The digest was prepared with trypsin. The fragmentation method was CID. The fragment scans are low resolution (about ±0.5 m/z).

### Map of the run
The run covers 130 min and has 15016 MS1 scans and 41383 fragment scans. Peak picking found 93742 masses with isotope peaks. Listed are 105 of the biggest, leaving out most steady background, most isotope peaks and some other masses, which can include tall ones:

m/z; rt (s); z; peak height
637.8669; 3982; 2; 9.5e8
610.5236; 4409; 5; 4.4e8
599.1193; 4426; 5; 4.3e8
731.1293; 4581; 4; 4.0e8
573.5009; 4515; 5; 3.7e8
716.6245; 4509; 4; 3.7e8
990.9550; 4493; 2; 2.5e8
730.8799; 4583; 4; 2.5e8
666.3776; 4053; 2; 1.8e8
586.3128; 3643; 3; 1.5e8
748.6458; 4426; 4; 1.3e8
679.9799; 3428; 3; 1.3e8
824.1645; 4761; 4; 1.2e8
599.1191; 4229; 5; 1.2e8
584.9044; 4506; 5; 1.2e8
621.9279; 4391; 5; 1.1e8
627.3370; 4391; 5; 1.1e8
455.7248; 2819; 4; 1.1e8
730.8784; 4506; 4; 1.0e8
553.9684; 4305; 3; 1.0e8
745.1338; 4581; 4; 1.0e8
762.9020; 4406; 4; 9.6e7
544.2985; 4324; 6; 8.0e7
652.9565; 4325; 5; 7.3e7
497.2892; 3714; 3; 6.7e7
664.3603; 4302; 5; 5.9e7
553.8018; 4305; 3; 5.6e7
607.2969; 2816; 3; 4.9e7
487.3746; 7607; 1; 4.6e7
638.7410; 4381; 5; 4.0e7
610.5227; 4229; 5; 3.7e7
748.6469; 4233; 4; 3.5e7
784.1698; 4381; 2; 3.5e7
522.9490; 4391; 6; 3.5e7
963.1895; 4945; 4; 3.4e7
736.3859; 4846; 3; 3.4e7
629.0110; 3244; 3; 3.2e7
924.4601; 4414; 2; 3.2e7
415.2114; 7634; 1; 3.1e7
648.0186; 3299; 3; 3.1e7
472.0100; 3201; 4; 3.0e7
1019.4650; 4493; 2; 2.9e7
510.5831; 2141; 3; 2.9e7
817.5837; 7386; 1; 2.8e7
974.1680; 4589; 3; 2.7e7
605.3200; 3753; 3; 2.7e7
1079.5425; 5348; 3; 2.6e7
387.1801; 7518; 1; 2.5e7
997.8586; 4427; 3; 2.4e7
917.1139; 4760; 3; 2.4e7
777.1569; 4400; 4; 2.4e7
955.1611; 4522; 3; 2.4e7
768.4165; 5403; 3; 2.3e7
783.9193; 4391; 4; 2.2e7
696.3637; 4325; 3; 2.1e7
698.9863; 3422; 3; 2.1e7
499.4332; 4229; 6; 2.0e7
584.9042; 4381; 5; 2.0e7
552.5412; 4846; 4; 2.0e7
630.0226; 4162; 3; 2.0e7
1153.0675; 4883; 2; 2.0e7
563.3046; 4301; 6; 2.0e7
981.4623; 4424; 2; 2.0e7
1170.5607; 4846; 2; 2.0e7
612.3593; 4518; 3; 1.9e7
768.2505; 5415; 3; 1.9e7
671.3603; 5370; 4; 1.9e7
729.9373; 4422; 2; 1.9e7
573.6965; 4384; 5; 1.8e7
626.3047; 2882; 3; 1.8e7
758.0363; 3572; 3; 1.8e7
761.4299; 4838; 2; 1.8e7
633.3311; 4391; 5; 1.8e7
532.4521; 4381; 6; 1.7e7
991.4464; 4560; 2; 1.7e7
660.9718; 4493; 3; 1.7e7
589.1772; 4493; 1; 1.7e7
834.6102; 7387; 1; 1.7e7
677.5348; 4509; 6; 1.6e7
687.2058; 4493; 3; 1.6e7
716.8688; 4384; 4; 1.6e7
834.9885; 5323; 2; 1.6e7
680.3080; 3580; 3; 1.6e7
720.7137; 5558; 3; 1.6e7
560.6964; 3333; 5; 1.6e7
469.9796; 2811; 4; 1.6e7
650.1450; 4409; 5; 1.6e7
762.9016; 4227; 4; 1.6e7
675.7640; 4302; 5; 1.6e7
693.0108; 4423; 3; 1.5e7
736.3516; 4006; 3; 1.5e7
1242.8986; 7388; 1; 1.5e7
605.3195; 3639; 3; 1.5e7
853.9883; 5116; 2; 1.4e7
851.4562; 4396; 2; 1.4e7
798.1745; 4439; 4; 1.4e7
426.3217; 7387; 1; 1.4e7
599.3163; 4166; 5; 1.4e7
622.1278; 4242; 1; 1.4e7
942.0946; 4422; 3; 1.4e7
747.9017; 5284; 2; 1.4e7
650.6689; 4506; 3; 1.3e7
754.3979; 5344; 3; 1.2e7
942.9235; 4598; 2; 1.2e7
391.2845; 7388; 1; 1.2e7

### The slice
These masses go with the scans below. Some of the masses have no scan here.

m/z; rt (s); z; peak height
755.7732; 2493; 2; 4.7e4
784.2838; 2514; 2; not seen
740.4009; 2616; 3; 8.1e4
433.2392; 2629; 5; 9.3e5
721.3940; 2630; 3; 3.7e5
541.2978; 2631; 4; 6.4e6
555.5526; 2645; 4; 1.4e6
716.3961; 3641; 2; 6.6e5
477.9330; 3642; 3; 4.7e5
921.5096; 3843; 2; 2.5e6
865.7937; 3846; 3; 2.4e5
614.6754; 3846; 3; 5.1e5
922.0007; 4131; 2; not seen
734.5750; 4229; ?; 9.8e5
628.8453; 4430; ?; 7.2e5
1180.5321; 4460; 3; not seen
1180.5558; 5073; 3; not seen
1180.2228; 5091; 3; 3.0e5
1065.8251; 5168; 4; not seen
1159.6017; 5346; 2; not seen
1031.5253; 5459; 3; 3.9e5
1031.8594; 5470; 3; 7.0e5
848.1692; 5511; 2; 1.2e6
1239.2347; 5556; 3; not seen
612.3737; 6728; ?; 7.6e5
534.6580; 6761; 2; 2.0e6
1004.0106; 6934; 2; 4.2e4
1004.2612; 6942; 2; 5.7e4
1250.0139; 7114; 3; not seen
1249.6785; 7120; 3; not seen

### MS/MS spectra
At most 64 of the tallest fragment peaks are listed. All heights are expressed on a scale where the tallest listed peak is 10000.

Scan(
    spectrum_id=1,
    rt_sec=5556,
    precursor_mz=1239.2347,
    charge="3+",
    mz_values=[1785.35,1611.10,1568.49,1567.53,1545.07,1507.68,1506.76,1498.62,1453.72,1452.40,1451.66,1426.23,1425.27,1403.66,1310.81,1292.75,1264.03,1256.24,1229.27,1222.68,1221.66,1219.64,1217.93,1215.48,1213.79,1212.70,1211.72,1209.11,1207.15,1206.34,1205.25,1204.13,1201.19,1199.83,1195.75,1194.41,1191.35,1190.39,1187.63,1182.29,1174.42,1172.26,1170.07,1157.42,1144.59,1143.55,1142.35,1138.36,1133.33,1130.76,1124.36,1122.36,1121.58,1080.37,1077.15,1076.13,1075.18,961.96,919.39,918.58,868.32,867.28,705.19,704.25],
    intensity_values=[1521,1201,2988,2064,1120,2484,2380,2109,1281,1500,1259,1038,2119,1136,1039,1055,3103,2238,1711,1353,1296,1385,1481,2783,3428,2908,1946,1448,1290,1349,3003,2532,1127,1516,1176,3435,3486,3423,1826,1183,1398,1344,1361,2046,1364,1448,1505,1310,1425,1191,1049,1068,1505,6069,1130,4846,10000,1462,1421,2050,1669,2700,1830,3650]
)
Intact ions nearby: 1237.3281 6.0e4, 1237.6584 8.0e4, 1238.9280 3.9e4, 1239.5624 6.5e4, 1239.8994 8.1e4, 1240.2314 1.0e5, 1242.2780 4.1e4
Ion assignments:
704.25	y6
705.19	y6 iso1
867.28	y7
868.32	y7 iso1
918.58	y15++
961.96	y16++
1075.18	y18++
1142.35	y9
1157.42	b20++
1190.39	b10
1264.03	y21++
1403.66	y11
1425.27	b24++
1452.40	b12
1506.76	b25++
1567.53	b13
1785.35	b30++
Peptide matches:
1. EEKEIADFDIFDDPESPFSTFNFQYPNQAFK: 90%

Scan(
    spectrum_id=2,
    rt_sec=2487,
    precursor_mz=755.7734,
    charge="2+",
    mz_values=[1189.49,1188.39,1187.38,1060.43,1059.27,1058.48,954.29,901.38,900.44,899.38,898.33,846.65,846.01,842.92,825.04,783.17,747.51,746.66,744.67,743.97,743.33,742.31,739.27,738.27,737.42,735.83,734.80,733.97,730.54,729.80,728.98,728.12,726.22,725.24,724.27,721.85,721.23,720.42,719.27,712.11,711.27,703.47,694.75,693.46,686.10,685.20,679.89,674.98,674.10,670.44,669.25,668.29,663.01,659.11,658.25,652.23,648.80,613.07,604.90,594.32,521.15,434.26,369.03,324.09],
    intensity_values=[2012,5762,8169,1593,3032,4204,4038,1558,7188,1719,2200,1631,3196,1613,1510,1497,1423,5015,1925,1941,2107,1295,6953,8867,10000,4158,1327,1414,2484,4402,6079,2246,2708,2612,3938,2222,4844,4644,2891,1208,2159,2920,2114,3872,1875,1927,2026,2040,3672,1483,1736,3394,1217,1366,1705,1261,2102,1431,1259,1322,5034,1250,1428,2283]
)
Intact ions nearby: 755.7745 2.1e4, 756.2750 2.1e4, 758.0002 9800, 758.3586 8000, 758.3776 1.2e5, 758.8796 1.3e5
Ion assignments:
324.09	b2
434.26	y3
521.15	y4
594.32	y9++
613.07	b4
668.29	y5
669.25	y5 iso1
674.10	y10++
728.12	b5
746.66	parent-H2O++
783.17	y6
825.04	b6-H2O
898.33	y7
1058.48	y8
1187.38	y9
1188.39	y9 iso1
Peptide matches:
1. YC(cam)EC(cam)DDFSC(cam)VR: 99%

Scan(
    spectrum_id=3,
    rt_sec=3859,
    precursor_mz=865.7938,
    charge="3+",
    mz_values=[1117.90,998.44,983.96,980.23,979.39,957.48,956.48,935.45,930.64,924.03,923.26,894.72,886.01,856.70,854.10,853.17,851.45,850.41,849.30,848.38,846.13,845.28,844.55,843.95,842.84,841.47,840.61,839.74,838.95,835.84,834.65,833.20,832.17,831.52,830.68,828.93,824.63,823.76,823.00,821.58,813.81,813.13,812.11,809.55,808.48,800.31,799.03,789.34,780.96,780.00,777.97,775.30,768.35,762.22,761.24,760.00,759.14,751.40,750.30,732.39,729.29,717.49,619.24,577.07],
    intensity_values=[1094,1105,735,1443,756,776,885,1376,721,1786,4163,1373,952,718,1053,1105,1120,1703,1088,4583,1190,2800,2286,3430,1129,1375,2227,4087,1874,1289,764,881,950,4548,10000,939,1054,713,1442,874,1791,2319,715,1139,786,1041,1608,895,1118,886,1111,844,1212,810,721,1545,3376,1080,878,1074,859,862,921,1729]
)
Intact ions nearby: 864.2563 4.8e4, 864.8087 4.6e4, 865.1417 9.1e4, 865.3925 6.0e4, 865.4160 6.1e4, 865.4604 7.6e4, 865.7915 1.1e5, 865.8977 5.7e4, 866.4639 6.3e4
Ion assignments:
717.49	y14++
732.39	b6-H2O
750.30	b6
799.03	b15++ or y22+++
830.68	y16++
894.72	y17++
923.26	y18++
935.45	b8
956.48	b18++
979.39	y19++
998.44	y9
1117.90	y21++
Peptide matches:
1. SIC(cam)YLLGQPEPLAPGTTLPAPDRK at M+1: 90%

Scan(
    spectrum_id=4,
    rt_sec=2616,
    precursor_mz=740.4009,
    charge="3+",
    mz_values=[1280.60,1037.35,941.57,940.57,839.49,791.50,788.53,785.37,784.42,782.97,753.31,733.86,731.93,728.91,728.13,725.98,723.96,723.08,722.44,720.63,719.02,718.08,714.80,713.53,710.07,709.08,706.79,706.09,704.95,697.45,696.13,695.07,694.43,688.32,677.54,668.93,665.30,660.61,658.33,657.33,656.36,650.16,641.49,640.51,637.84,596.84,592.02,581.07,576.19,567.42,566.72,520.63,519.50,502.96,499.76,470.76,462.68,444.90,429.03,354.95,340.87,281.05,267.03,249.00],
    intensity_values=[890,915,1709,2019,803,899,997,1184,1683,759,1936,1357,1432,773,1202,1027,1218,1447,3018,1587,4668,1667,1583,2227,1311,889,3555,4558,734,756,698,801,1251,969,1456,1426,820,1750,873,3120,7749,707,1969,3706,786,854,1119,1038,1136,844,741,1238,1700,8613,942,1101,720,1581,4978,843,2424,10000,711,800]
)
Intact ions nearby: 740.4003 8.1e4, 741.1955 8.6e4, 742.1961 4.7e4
Ion assignments:
462.68	b8++
470.76	y9++
519.50	b9++
566.72	b10-H2O++
576.19	b10++
592.02	y11++
640.51	b11++
656.36	y6
657.33	y6 iso1
677.54	y13++
733.86	y14++
753.31	b6
784.42	y7
791.50	y15++
940.57	y9
1037.35	b9
Peptide matches:
1. RSH(cam)AEDLGNLEGVKPAVLTR: 30%
2. (cam)-RSHAEDLGNLEGVKPAVLTR: 25%
3. RSHAE(cam)DLGNLEGVKPAVLTR: 10%
The site of the modification is ambiguous.

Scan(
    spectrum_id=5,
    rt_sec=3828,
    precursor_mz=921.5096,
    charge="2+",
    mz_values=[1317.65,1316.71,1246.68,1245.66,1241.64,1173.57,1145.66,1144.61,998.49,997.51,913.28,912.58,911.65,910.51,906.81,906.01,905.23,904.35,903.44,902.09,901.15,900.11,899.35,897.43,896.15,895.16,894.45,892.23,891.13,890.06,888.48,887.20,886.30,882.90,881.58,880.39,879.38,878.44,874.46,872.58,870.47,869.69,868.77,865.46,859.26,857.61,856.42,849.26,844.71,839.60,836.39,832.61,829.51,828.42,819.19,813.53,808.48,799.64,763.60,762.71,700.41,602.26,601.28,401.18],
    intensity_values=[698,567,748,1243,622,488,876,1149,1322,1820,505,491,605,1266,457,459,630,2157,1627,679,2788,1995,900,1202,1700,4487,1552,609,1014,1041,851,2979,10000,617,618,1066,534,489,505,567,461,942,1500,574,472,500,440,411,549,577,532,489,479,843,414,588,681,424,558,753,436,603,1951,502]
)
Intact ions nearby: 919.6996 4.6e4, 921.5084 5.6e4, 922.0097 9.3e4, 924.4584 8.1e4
Ion assignments:
401.18	y3
601.28	y5
602.26	y5 iso1
700.41	y6
808.48	y15++
813.53	y7
828.42	b8-NH3
829.51	b8-NH3 iso1
910.51	y8
911.65	y8 iso1
997.51	y9
998.49	y9 iso1
1144.61	y10
1145.66	y10 iso1
1241.64	b12
1245.66	y11
1246.68	y11 iso1
1316.71	y12
Peptide matches:
1. LLGNQATFSPIVTVEPR: 99%

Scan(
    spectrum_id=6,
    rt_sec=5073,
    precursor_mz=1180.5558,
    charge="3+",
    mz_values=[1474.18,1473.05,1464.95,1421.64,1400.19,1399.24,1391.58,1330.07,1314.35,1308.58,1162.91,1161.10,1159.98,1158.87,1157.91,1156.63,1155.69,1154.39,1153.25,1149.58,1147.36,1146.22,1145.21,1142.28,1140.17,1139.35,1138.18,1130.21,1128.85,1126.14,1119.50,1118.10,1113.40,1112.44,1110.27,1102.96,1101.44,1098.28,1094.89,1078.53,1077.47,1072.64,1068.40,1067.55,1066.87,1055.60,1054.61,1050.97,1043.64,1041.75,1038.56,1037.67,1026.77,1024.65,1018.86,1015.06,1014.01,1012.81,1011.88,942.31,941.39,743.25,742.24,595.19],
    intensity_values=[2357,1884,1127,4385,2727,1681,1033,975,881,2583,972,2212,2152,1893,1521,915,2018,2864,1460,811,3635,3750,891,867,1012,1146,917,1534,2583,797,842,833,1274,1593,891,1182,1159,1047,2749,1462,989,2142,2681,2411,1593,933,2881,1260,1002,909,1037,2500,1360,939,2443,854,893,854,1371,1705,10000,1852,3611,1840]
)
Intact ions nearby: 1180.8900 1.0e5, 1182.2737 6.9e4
Ion assignments:
595.19	y4
742.24	y5
743.25	y5 iso1
941.39	b16-H2O++
1112.44	y9
1113.40	y9 iso1
1314.35	b24++
1399.24	b26++
1421.64	y25-H2O++ or y25-NH3++
1473.05	b27++
Peptide matches:
1. QHTVVDDAWFC(cam)NLITVQGPGTSAEAVFPC(cam)YR at M+1: 35%

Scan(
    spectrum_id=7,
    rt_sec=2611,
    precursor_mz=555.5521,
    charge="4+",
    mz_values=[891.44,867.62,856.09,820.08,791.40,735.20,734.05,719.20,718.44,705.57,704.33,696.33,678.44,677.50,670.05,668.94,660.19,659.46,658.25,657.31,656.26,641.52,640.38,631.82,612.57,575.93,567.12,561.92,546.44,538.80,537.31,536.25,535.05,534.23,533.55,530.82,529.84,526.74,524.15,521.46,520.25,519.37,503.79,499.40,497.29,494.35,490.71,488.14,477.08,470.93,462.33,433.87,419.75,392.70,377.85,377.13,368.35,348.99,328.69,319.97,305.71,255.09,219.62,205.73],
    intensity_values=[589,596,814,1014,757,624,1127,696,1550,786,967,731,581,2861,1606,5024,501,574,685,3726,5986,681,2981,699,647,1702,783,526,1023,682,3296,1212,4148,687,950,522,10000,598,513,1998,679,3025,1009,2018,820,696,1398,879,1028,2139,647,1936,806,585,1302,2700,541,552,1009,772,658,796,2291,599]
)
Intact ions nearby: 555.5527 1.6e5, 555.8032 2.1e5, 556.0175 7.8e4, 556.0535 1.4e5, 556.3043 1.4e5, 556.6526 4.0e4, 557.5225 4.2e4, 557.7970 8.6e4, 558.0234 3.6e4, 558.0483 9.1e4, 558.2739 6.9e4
Ion assignments:
219.62	b3++
328.69	y6++
377.13	b6++
433.87	b7++
470.93	y9++
488.14	y4
519.37	b9++
535.05	y10++
575.93	b10++
656.26	y6
668.94	b12++
677.50	y13++
718.44	b13++
734.05	y14++
791.40	y15++
856.09	y16++
891.44	y17++
Peptide matches:
1. (cam)-RSHAEDLGNLEGVKPAVLTR: 45%
2. RSH(cam)AEDLGNLEGVKPAVLTR: 25%
The site of the modification is ambiguous.

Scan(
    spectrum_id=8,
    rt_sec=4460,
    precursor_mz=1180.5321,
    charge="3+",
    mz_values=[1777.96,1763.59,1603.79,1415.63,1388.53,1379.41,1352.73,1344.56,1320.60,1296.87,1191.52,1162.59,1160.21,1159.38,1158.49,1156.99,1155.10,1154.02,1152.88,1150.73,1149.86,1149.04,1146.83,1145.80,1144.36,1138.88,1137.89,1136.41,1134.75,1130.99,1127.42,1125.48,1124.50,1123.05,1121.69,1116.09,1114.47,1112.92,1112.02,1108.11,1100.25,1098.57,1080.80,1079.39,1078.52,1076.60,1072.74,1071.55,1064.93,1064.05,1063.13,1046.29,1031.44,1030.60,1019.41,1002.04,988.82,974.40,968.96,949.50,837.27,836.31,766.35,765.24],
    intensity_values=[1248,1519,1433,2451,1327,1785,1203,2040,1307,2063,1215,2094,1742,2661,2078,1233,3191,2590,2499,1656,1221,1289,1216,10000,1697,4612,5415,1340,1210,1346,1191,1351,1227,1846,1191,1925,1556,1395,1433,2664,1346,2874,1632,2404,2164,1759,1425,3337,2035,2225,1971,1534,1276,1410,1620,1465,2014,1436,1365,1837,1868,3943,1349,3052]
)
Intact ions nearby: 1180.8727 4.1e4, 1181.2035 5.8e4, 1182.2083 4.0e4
Ion assignments:
765.24	y6
766.35	y6 iso1
836.31	y7
837.27	y7 iso1
949.50	y8
968.96	y16++
1019.41	y17++
1063.13	y18++
1078.52	y9
1098.57	y19++
1191.52	y10
1320.60	y11
1344.56	b11
1352.73	b23++
1388.53	b24++
1415.63	b12
1603.79	b14
Peptide matches:
1. YLSNAYAREEFASTC(cam)PDDEEIELAYEQVAR: 90%

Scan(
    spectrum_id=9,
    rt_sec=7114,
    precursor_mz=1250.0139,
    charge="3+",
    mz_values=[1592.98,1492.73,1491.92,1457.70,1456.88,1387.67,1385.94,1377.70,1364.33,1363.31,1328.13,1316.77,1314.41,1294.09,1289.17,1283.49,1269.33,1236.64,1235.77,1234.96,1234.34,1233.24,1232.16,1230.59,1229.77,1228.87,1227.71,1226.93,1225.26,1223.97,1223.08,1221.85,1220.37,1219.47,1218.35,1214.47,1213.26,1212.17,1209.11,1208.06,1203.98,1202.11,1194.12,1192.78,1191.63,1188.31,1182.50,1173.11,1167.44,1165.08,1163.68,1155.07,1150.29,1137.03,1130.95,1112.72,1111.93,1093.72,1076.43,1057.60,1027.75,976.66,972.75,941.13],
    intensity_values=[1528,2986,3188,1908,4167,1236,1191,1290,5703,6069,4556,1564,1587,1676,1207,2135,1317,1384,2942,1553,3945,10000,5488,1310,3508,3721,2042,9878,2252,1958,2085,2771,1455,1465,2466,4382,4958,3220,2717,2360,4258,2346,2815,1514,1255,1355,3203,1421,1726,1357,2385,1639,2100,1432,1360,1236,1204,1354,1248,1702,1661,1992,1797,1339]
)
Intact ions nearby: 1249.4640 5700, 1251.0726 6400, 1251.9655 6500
Ion assignments:
976.66	y17++
1182.50	y21++
1218.35	b23++
1328.13	y23++
1363.31	y24++
1491.92	y27++
Peptide matches:
1. AYTTQSLASVAYQINALANNVLQLLDIQASQLRR at M+1: 50%

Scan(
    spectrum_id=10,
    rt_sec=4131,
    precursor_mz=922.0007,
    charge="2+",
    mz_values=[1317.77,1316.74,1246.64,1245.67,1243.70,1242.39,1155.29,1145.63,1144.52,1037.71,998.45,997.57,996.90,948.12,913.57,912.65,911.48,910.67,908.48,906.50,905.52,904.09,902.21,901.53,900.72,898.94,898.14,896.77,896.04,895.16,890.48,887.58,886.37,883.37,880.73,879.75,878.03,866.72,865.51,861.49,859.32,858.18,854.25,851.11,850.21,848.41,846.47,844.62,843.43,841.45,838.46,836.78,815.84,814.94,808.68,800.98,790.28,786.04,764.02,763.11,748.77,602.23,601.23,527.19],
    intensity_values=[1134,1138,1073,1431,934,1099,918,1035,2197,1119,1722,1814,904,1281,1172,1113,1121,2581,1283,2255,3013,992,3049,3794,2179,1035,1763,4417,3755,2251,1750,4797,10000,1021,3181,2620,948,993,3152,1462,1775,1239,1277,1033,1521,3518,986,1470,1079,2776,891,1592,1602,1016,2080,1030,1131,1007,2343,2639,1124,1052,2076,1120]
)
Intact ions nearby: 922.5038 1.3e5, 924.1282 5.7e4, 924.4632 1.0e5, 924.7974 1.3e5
Ion assignments:
527.19	b5
601.23	y5
602.23	y5 iso1
846.47	b8
865.51	y16++
910.67	y8
911.48	y8 iso1
997.57	y9
1144.52	y10
1145.63	y10 iso1
1245.67	y11
1246.64	y11 iso1
1316.74	y12
1317.77	y12 iso1
Peptide matches:
1. LLGN(deam)QATFSPIVTVEPR: 40%
2. LLGNQ(deam)ATFSPIVTVEPR: 30%
The site of the modification is ambiguous.

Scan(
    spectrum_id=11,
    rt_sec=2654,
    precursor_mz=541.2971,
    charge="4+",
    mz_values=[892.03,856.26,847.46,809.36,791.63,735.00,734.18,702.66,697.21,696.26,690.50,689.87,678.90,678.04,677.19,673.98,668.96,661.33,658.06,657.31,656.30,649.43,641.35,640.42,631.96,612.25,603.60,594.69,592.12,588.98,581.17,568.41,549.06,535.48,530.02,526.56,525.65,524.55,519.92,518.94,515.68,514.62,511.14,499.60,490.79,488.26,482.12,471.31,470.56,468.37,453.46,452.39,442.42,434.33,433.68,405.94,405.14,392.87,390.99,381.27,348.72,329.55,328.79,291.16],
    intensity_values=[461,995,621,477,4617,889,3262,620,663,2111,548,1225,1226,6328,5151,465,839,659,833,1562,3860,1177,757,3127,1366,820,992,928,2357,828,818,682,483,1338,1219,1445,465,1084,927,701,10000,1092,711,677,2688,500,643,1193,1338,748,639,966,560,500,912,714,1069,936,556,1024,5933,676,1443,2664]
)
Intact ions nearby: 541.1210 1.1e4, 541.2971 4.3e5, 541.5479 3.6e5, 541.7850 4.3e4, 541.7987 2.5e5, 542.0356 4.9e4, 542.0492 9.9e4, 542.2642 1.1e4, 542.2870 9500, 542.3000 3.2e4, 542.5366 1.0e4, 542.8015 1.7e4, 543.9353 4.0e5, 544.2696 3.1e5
Ion assignments:
291.16	b5++
328.79	y6++
348.72	b6++
381.27	b3
392.87	y7++
405.14	b7++
442.42	y8++
452.39	b4 or y13+++
488.26	y4
490.79	b9++
535.48	y10++ or b15+++
581.17	b5
592.12	y11++ or b17+++
612.25	b11++
640.42	b12++ or y18+++
656.30	y6
657.31	y6 iso1
677.19	y13++
689.87	b13++
696.26	b6
697.21	b6 iso1
734.18	y14++
791.63	y15++
809.36	b7
856.26	y16++
Peptide matches:
1. RSHAEDLGNLEGVKPAVLTR: 99%

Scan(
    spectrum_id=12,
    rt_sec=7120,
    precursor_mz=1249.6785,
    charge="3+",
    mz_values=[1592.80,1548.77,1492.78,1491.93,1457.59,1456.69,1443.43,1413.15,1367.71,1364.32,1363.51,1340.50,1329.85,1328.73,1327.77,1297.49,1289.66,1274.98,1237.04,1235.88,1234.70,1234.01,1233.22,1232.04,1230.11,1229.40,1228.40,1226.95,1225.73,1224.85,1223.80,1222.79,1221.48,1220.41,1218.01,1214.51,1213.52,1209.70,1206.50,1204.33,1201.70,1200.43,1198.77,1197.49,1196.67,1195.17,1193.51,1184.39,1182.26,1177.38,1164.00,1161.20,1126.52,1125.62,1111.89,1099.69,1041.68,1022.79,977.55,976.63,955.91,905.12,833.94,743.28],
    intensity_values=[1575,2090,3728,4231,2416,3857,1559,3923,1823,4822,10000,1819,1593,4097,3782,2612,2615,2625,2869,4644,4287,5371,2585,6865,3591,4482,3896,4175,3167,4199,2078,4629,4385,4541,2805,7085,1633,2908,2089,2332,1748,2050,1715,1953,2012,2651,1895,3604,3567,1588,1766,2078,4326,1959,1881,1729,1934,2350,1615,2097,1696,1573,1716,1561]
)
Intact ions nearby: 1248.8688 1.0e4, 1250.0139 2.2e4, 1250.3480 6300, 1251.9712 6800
Ion assignments:
976.63	y17++
1125.62	y20++
1182.26	y21++
1218.01	b23++
1274.98	b24++
1327.77	y23++
1363.51	y24++
1367.71	b13-NH3
1413.15	y25++
1456.69	y26++
1491.93	y27++
1548.77	y28++
Peptide matches:
1. AYTTQSLASVAYQINALANNVLQLLDIQASQLRR: 90%

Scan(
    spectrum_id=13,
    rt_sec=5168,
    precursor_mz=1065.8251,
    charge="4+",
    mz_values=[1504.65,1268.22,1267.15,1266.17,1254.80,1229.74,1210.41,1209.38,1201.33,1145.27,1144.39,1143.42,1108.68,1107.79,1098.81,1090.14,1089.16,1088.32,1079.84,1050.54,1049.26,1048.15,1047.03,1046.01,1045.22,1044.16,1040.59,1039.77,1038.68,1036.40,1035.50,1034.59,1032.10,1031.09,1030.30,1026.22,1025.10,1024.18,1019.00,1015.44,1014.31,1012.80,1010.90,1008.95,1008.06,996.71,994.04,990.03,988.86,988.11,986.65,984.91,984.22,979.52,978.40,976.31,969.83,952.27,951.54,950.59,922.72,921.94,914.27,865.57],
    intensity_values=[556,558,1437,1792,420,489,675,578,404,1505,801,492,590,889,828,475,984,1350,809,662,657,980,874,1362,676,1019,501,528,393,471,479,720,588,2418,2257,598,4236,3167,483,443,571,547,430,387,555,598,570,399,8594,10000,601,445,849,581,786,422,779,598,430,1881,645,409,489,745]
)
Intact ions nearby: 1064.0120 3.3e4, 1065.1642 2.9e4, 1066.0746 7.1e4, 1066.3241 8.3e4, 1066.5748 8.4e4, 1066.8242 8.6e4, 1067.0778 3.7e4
Ion assignments:
1024.18	y18++
1088.32	y19++
1098.81	b19-H2O++
1107.79	b19++
1209.38	y21++
1266.17	y22++
Peptide matches:
1. VTGWGNLRETWTTNINEIQPSVLQVVNLPIVERPVC(cam)K: 60%

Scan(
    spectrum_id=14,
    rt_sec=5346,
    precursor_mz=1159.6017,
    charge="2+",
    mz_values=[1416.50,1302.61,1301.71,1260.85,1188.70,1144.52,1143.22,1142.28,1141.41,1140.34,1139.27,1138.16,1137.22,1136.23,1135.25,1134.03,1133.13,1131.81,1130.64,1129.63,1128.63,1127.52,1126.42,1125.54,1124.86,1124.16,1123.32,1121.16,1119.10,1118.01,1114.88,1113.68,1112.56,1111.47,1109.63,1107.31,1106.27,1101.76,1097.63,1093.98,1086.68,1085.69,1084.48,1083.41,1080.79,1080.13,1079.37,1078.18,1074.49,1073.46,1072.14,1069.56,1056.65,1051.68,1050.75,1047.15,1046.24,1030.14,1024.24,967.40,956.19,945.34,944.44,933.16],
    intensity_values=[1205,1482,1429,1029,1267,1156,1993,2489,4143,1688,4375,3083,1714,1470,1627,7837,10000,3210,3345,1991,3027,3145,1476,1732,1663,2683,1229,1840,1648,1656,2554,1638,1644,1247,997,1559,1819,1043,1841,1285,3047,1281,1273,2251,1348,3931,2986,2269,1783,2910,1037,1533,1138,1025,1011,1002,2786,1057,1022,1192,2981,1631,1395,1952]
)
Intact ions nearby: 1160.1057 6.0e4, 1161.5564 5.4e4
Ion assignments: nothing assigned
Peptide matches: none found

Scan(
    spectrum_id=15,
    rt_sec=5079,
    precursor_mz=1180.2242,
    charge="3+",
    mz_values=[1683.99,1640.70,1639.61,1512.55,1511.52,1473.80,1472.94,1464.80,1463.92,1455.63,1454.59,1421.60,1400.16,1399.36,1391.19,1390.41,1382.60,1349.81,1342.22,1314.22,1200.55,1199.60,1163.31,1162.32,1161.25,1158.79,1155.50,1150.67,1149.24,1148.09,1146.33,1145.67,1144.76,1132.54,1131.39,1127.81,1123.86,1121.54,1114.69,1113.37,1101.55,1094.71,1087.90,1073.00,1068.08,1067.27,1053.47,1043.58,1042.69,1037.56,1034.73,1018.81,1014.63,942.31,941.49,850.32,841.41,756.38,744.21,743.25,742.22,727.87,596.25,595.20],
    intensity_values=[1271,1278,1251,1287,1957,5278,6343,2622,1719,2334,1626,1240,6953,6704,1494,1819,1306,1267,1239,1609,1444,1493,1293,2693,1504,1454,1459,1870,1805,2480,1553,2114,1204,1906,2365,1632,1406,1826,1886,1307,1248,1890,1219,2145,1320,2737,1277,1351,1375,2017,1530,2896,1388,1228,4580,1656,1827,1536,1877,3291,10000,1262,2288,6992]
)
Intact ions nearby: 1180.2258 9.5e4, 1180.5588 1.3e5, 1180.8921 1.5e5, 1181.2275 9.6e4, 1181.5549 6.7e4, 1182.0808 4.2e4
Ion assignments:
595.20	y4
596.25	y4 iso1
727.87	y13++
742.22	y5
743.25	y5 iso1
756.38	y14++
841.41	y6
850.32	b14++
941.49	b16-H2O++
1014.63	b17++
1199.60	y10 or b10
1314.22	b24++
1349.81	b25++
1399.36	b26++
1454.59	y13
1455.63	b12-H2O
1472.94	b27++
1511.52	y14
1512.55	y14 iso1
1639.61	y15
1640.70	y15 iso1
Peptide matches:
1. QHTVVDDAWFC(cam)NLITVQGPGTSAEAVFPC(cam)YR: 90%

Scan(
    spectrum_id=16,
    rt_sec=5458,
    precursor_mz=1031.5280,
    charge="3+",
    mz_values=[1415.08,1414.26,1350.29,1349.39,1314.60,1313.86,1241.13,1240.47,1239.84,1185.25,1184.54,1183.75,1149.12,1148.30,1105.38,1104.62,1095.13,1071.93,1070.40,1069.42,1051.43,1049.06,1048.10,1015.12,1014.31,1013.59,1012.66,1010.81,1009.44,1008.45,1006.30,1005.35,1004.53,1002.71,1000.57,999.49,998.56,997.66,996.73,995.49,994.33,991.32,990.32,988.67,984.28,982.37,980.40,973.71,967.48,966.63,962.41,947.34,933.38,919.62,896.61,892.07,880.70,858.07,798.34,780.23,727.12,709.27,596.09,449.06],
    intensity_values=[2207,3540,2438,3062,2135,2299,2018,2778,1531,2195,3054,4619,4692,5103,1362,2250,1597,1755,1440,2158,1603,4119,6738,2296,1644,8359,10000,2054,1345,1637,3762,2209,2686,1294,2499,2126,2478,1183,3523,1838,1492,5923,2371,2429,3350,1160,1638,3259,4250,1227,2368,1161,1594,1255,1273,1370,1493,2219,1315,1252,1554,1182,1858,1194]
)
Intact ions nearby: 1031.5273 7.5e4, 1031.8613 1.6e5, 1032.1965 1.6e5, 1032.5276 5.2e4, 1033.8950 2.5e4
Ion assignments:
709.27	b6-H2O
798.34	b7
980.40	b9-H2O
984.28	y16++
988.67	b18-H2O++ or y26+++
998.56	b9
1012.66	y17++
1048.10	y18++
1051.43	b10-H2O
1069.42	b10
1070.40	b10 iso1
1104.62	y19++
1148.30	y20++
1183.75	y21++
1240.47	y22++
1313.86	y23++
1349.39	y24++
Peptide matches:
1. EHEAFLASLAGAQEDFNYLLELDKQIK: 90%

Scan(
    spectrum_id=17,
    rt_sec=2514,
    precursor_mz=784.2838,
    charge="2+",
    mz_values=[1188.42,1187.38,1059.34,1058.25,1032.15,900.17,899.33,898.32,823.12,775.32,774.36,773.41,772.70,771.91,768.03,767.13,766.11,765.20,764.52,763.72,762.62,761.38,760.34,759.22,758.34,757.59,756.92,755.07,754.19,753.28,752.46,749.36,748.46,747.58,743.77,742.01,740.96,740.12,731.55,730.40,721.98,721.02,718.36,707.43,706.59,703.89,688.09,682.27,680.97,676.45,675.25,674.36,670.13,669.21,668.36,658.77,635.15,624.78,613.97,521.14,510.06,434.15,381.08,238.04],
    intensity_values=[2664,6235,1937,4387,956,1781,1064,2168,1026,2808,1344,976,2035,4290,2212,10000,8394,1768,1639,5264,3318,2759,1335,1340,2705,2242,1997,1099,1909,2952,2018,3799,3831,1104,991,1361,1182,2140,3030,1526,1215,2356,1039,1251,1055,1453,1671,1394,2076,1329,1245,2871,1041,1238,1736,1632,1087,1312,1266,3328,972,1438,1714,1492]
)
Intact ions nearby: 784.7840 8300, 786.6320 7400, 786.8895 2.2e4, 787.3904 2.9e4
Against scan 2, this peptide measures about 57.02 Da heavier. Shared peaks include scan 2's y3, y4, y5, y7, y8, y9 and y10++. Moved by the same mass: scan 2's b2 to 381.08.
Ion assignments:
381.08	b2
434.15	y3
510.06	b3
521.14	y4
668.36	y5
674.36	y10++
767.13	b5-H2O
768.03	b5-H2O iso1
775.32	parent-H2O++
898.32	y7
899.33	y7 iso1
900.17	b6
1058.25	y8
1059.34	y8 iso1
1187.38	y9
1188.42	y9 iso1
Peptide matches:
1. (cam)-YC(cam)EC(cam)DDFSC(cam)VR: 85%

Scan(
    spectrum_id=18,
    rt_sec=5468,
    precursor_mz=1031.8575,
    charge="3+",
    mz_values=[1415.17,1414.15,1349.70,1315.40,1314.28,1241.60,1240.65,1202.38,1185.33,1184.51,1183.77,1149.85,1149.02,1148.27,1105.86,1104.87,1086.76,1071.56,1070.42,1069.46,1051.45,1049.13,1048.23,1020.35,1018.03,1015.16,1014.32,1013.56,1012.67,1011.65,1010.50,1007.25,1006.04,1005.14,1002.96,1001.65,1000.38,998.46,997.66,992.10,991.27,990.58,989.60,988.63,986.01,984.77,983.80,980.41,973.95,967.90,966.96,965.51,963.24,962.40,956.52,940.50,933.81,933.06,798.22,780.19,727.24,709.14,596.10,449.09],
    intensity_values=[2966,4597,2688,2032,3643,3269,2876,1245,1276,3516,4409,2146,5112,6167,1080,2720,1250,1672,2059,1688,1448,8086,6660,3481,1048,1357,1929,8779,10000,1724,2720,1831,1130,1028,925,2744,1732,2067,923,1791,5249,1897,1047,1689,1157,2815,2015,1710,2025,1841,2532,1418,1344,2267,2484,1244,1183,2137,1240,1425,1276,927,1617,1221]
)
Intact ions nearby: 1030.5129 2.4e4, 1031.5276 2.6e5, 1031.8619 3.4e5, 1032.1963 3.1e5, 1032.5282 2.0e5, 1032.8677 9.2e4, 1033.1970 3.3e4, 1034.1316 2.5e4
Ion assignments:
449.09	b4-H2O
727.24	b6
798.22	b7
980.41	b9-H2O
988.63	b18-H2O++ or y26+++
997.66	b18++
998.46	b9
1012.67	y17++
1048.23	y18++
1051.45	b10-H2O
1069.46	b10
1104.87	y19++
1148.27	y20++
1183.77	y21++
1240.65	y22++
1349.70	y24++
1414.15	y25++
Peptide matches:
1. EHEAFLASLAGAQEDFNYLLELDKQIK at M+1: 65%
2. EHEAFLASLAGAQEDFN(deam)YLLELDKQIK: 10%
3. EHEAFLASLAGAQEDFNYLLELDKQ(deam)IK: 10%
4. EHEAFLASLAGAQ(deam)EDFNYLLELDKQIK: 5%

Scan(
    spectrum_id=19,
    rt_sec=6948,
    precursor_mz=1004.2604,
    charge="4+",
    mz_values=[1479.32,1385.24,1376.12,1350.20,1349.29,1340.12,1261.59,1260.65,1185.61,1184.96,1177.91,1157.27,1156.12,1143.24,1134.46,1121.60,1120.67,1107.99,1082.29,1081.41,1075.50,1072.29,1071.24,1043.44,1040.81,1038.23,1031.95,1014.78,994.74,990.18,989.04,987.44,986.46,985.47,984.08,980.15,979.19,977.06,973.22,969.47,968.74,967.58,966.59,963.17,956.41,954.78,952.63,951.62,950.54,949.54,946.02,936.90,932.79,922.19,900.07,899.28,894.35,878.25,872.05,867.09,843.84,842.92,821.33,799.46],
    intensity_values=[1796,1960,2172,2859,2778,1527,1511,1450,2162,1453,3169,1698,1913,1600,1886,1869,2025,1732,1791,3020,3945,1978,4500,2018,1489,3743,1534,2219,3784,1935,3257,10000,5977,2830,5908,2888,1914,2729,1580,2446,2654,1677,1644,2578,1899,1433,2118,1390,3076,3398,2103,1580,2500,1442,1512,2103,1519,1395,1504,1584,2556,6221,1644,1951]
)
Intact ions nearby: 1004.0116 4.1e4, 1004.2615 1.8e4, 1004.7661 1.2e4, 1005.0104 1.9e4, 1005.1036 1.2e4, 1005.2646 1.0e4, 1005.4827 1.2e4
Ion assignments:
842.92	y14++
967.58	b9-H2O
984.08	b19-H2O++
985.47	b9
986.46	y26+++
1071.24	y18++
1081.41	y29+++
1107.99	b21++
1120.67	y19++
1349.29	y23++
Peptide matches:
1. LTEVQSIITATSANTELVLETLSQMDDLEEFLSKDK at M+2: 50%
2. LTEVQSIITATSAN(deam)TELVLETLSQMDDLEEFLSKDK at M+1: 35%
Either deamidation, or the instrument picked a heavier isotope.

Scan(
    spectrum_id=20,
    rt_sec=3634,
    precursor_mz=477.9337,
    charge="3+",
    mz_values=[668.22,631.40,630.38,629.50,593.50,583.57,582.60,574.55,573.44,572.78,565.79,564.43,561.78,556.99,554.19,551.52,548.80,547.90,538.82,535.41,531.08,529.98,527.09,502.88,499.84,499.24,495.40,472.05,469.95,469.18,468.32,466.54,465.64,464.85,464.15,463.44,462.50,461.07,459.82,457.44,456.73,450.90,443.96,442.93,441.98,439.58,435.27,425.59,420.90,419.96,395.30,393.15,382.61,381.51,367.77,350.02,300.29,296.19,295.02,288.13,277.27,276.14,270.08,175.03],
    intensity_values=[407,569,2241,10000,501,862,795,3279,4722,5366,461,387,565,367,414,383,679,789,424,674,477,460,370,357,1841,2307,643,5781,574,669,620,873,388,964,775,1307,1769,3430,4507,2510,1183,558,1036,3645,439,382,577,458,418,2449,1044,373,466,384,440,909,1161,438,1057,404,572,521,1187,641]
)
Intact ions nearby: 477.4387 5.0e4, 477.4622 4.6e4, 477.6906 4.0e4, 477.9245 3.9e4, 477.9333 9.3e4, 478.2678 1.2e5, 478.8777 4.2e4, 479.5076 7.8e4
Ion assignments:
270.08	b3-H2O
288.13	b3
300.29	y5++
350.02	y6++
435.27	b4
442.93	y7++
472.05	parent-H2O+++
499.24	y8++
572.78	y9++
629.50	y10++ or b11++
Peptide matches:
1. SSLFLWVRPNGR: 99%

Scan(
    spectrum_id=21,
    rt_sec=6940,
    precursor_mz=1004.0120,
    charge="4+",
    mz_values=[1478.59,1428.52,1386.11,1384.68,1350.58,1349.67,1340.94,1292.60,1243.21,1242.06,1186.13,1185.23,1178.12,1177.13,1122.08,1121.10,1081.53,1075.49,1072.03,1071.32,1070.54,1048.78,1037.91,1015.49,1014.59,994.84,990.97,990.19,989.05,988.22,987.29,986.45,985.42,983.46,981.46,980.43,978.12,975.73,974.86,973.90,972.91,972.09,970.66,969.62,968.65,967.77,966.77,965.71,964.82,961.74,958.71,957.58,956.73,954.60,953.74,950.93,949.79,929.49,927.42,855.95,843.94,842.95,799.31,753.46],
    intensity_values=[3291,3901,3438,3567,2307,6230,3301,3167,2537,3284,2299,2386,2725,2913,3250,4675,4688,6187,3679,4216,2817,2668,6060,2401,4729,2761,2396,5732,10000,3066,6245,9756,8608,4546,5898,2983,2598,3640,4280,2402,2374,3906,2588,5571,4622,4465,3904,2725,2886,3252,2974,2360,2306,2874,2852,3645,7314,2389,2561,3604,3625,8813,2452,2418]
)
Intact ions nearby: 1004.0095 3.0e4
Ion assignments:
753.46	b7-H2O
799.31	y13++
957.58	a9
985.42	b9
986.45	y26+++
1048.78	b20-H2O++
1071.32	y18++
1081.53	y29+++
1177.13	y20++
1242.06	y21++
1292.60	y22++
1384.68	y24++
1428.52	y25++
1478.59	y26++
Peptide matches:
1. LTEVQSIITATSANTELVLETLSQMDDLEEFLSKDK at M+1: 85%

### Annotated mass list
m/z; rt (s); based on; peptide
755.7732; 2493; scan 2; YC(cam)EC(cam)DDFSC(cam)VR
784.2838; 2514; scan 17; (cam)-YC(cam)EC(cam)DDFSC(cam)VR
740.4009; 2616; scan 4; RSH(cam)AEDLGNLEGVKPAVLTR (only a guess)
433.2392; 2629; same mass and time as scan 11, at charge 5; RSHAEDLGNLEGVKPAVLTR
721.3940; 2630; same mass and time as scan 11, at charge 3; RSHAEDLGNLEGVKPAVLTR
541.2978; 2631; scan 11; RSHAEDLGNLEGVKPAVLTR
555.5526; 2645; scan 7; (cam)-RSHAEDLGNLEGVKPAVLTR (only a guess)
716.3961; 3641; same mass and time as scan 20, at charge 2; SSLFLWVRPNGR
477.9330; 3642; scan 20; SSLFLWVRPNGR
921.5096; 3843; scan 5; LLGNQATFSPIVTVEPR
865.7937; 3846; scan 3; SIC(cam)YLLGQPEPLAPGTTLPAPDRK at M+1
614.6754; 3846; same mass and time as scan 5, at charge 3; LLGNQATFSPIVTVEPR
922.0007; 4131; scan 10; LLGN(deam)QATFSPIVTVEPR (only a guess)
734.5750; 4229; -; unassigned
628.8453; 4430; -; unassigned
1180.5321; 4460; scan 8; YLSNAYAREEFASTC(cam)PDDEEIELAYEQVAR
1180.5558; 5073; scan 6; QHTVVDDAWFC(cam)NLITVQGPGTSAEAVFPC(cam)YR at M+1 (only a guess)
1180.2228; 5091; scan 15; QHTVVDDAWFC(cam)NLITVQGPGTSAEAVFPC(cam)YR
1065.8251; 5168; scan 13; VTGWGNLRETWTTNINEIQPSVLQVVNLPIVERPVC(cam)K (uncertain)
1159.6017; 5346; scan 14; unassigned
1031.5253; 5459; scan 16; EHEAFLASLAGAQEDFNYLLELDKQIK
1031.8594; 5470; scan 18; EHEAFLASLAGAQEDFNYLLELDKQIK at M+1 (modification uncertain)
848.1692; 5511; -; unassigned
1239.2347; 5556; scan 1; EEKEIADFDIFDDPESPFSTFNFQYPNQAFK
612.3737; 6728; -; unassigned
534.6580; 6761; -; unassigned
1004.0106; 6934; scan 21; LTEVQSIITATSANTELVLETLSQMDDLEEFLSKDK at M+1
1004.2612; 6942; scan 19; LTEVQSIITATSANTELVLETLSQMDDLEEFLSKDK at M+2 (uncertain)
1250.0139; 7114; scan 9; AYTTQSLASVAYQINALANNVLQLLDIQASQLRR at M+1 (only a guess)
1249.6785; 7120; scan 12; AYTTQSLASVAYQINALANNVLQLLDIQASQLRR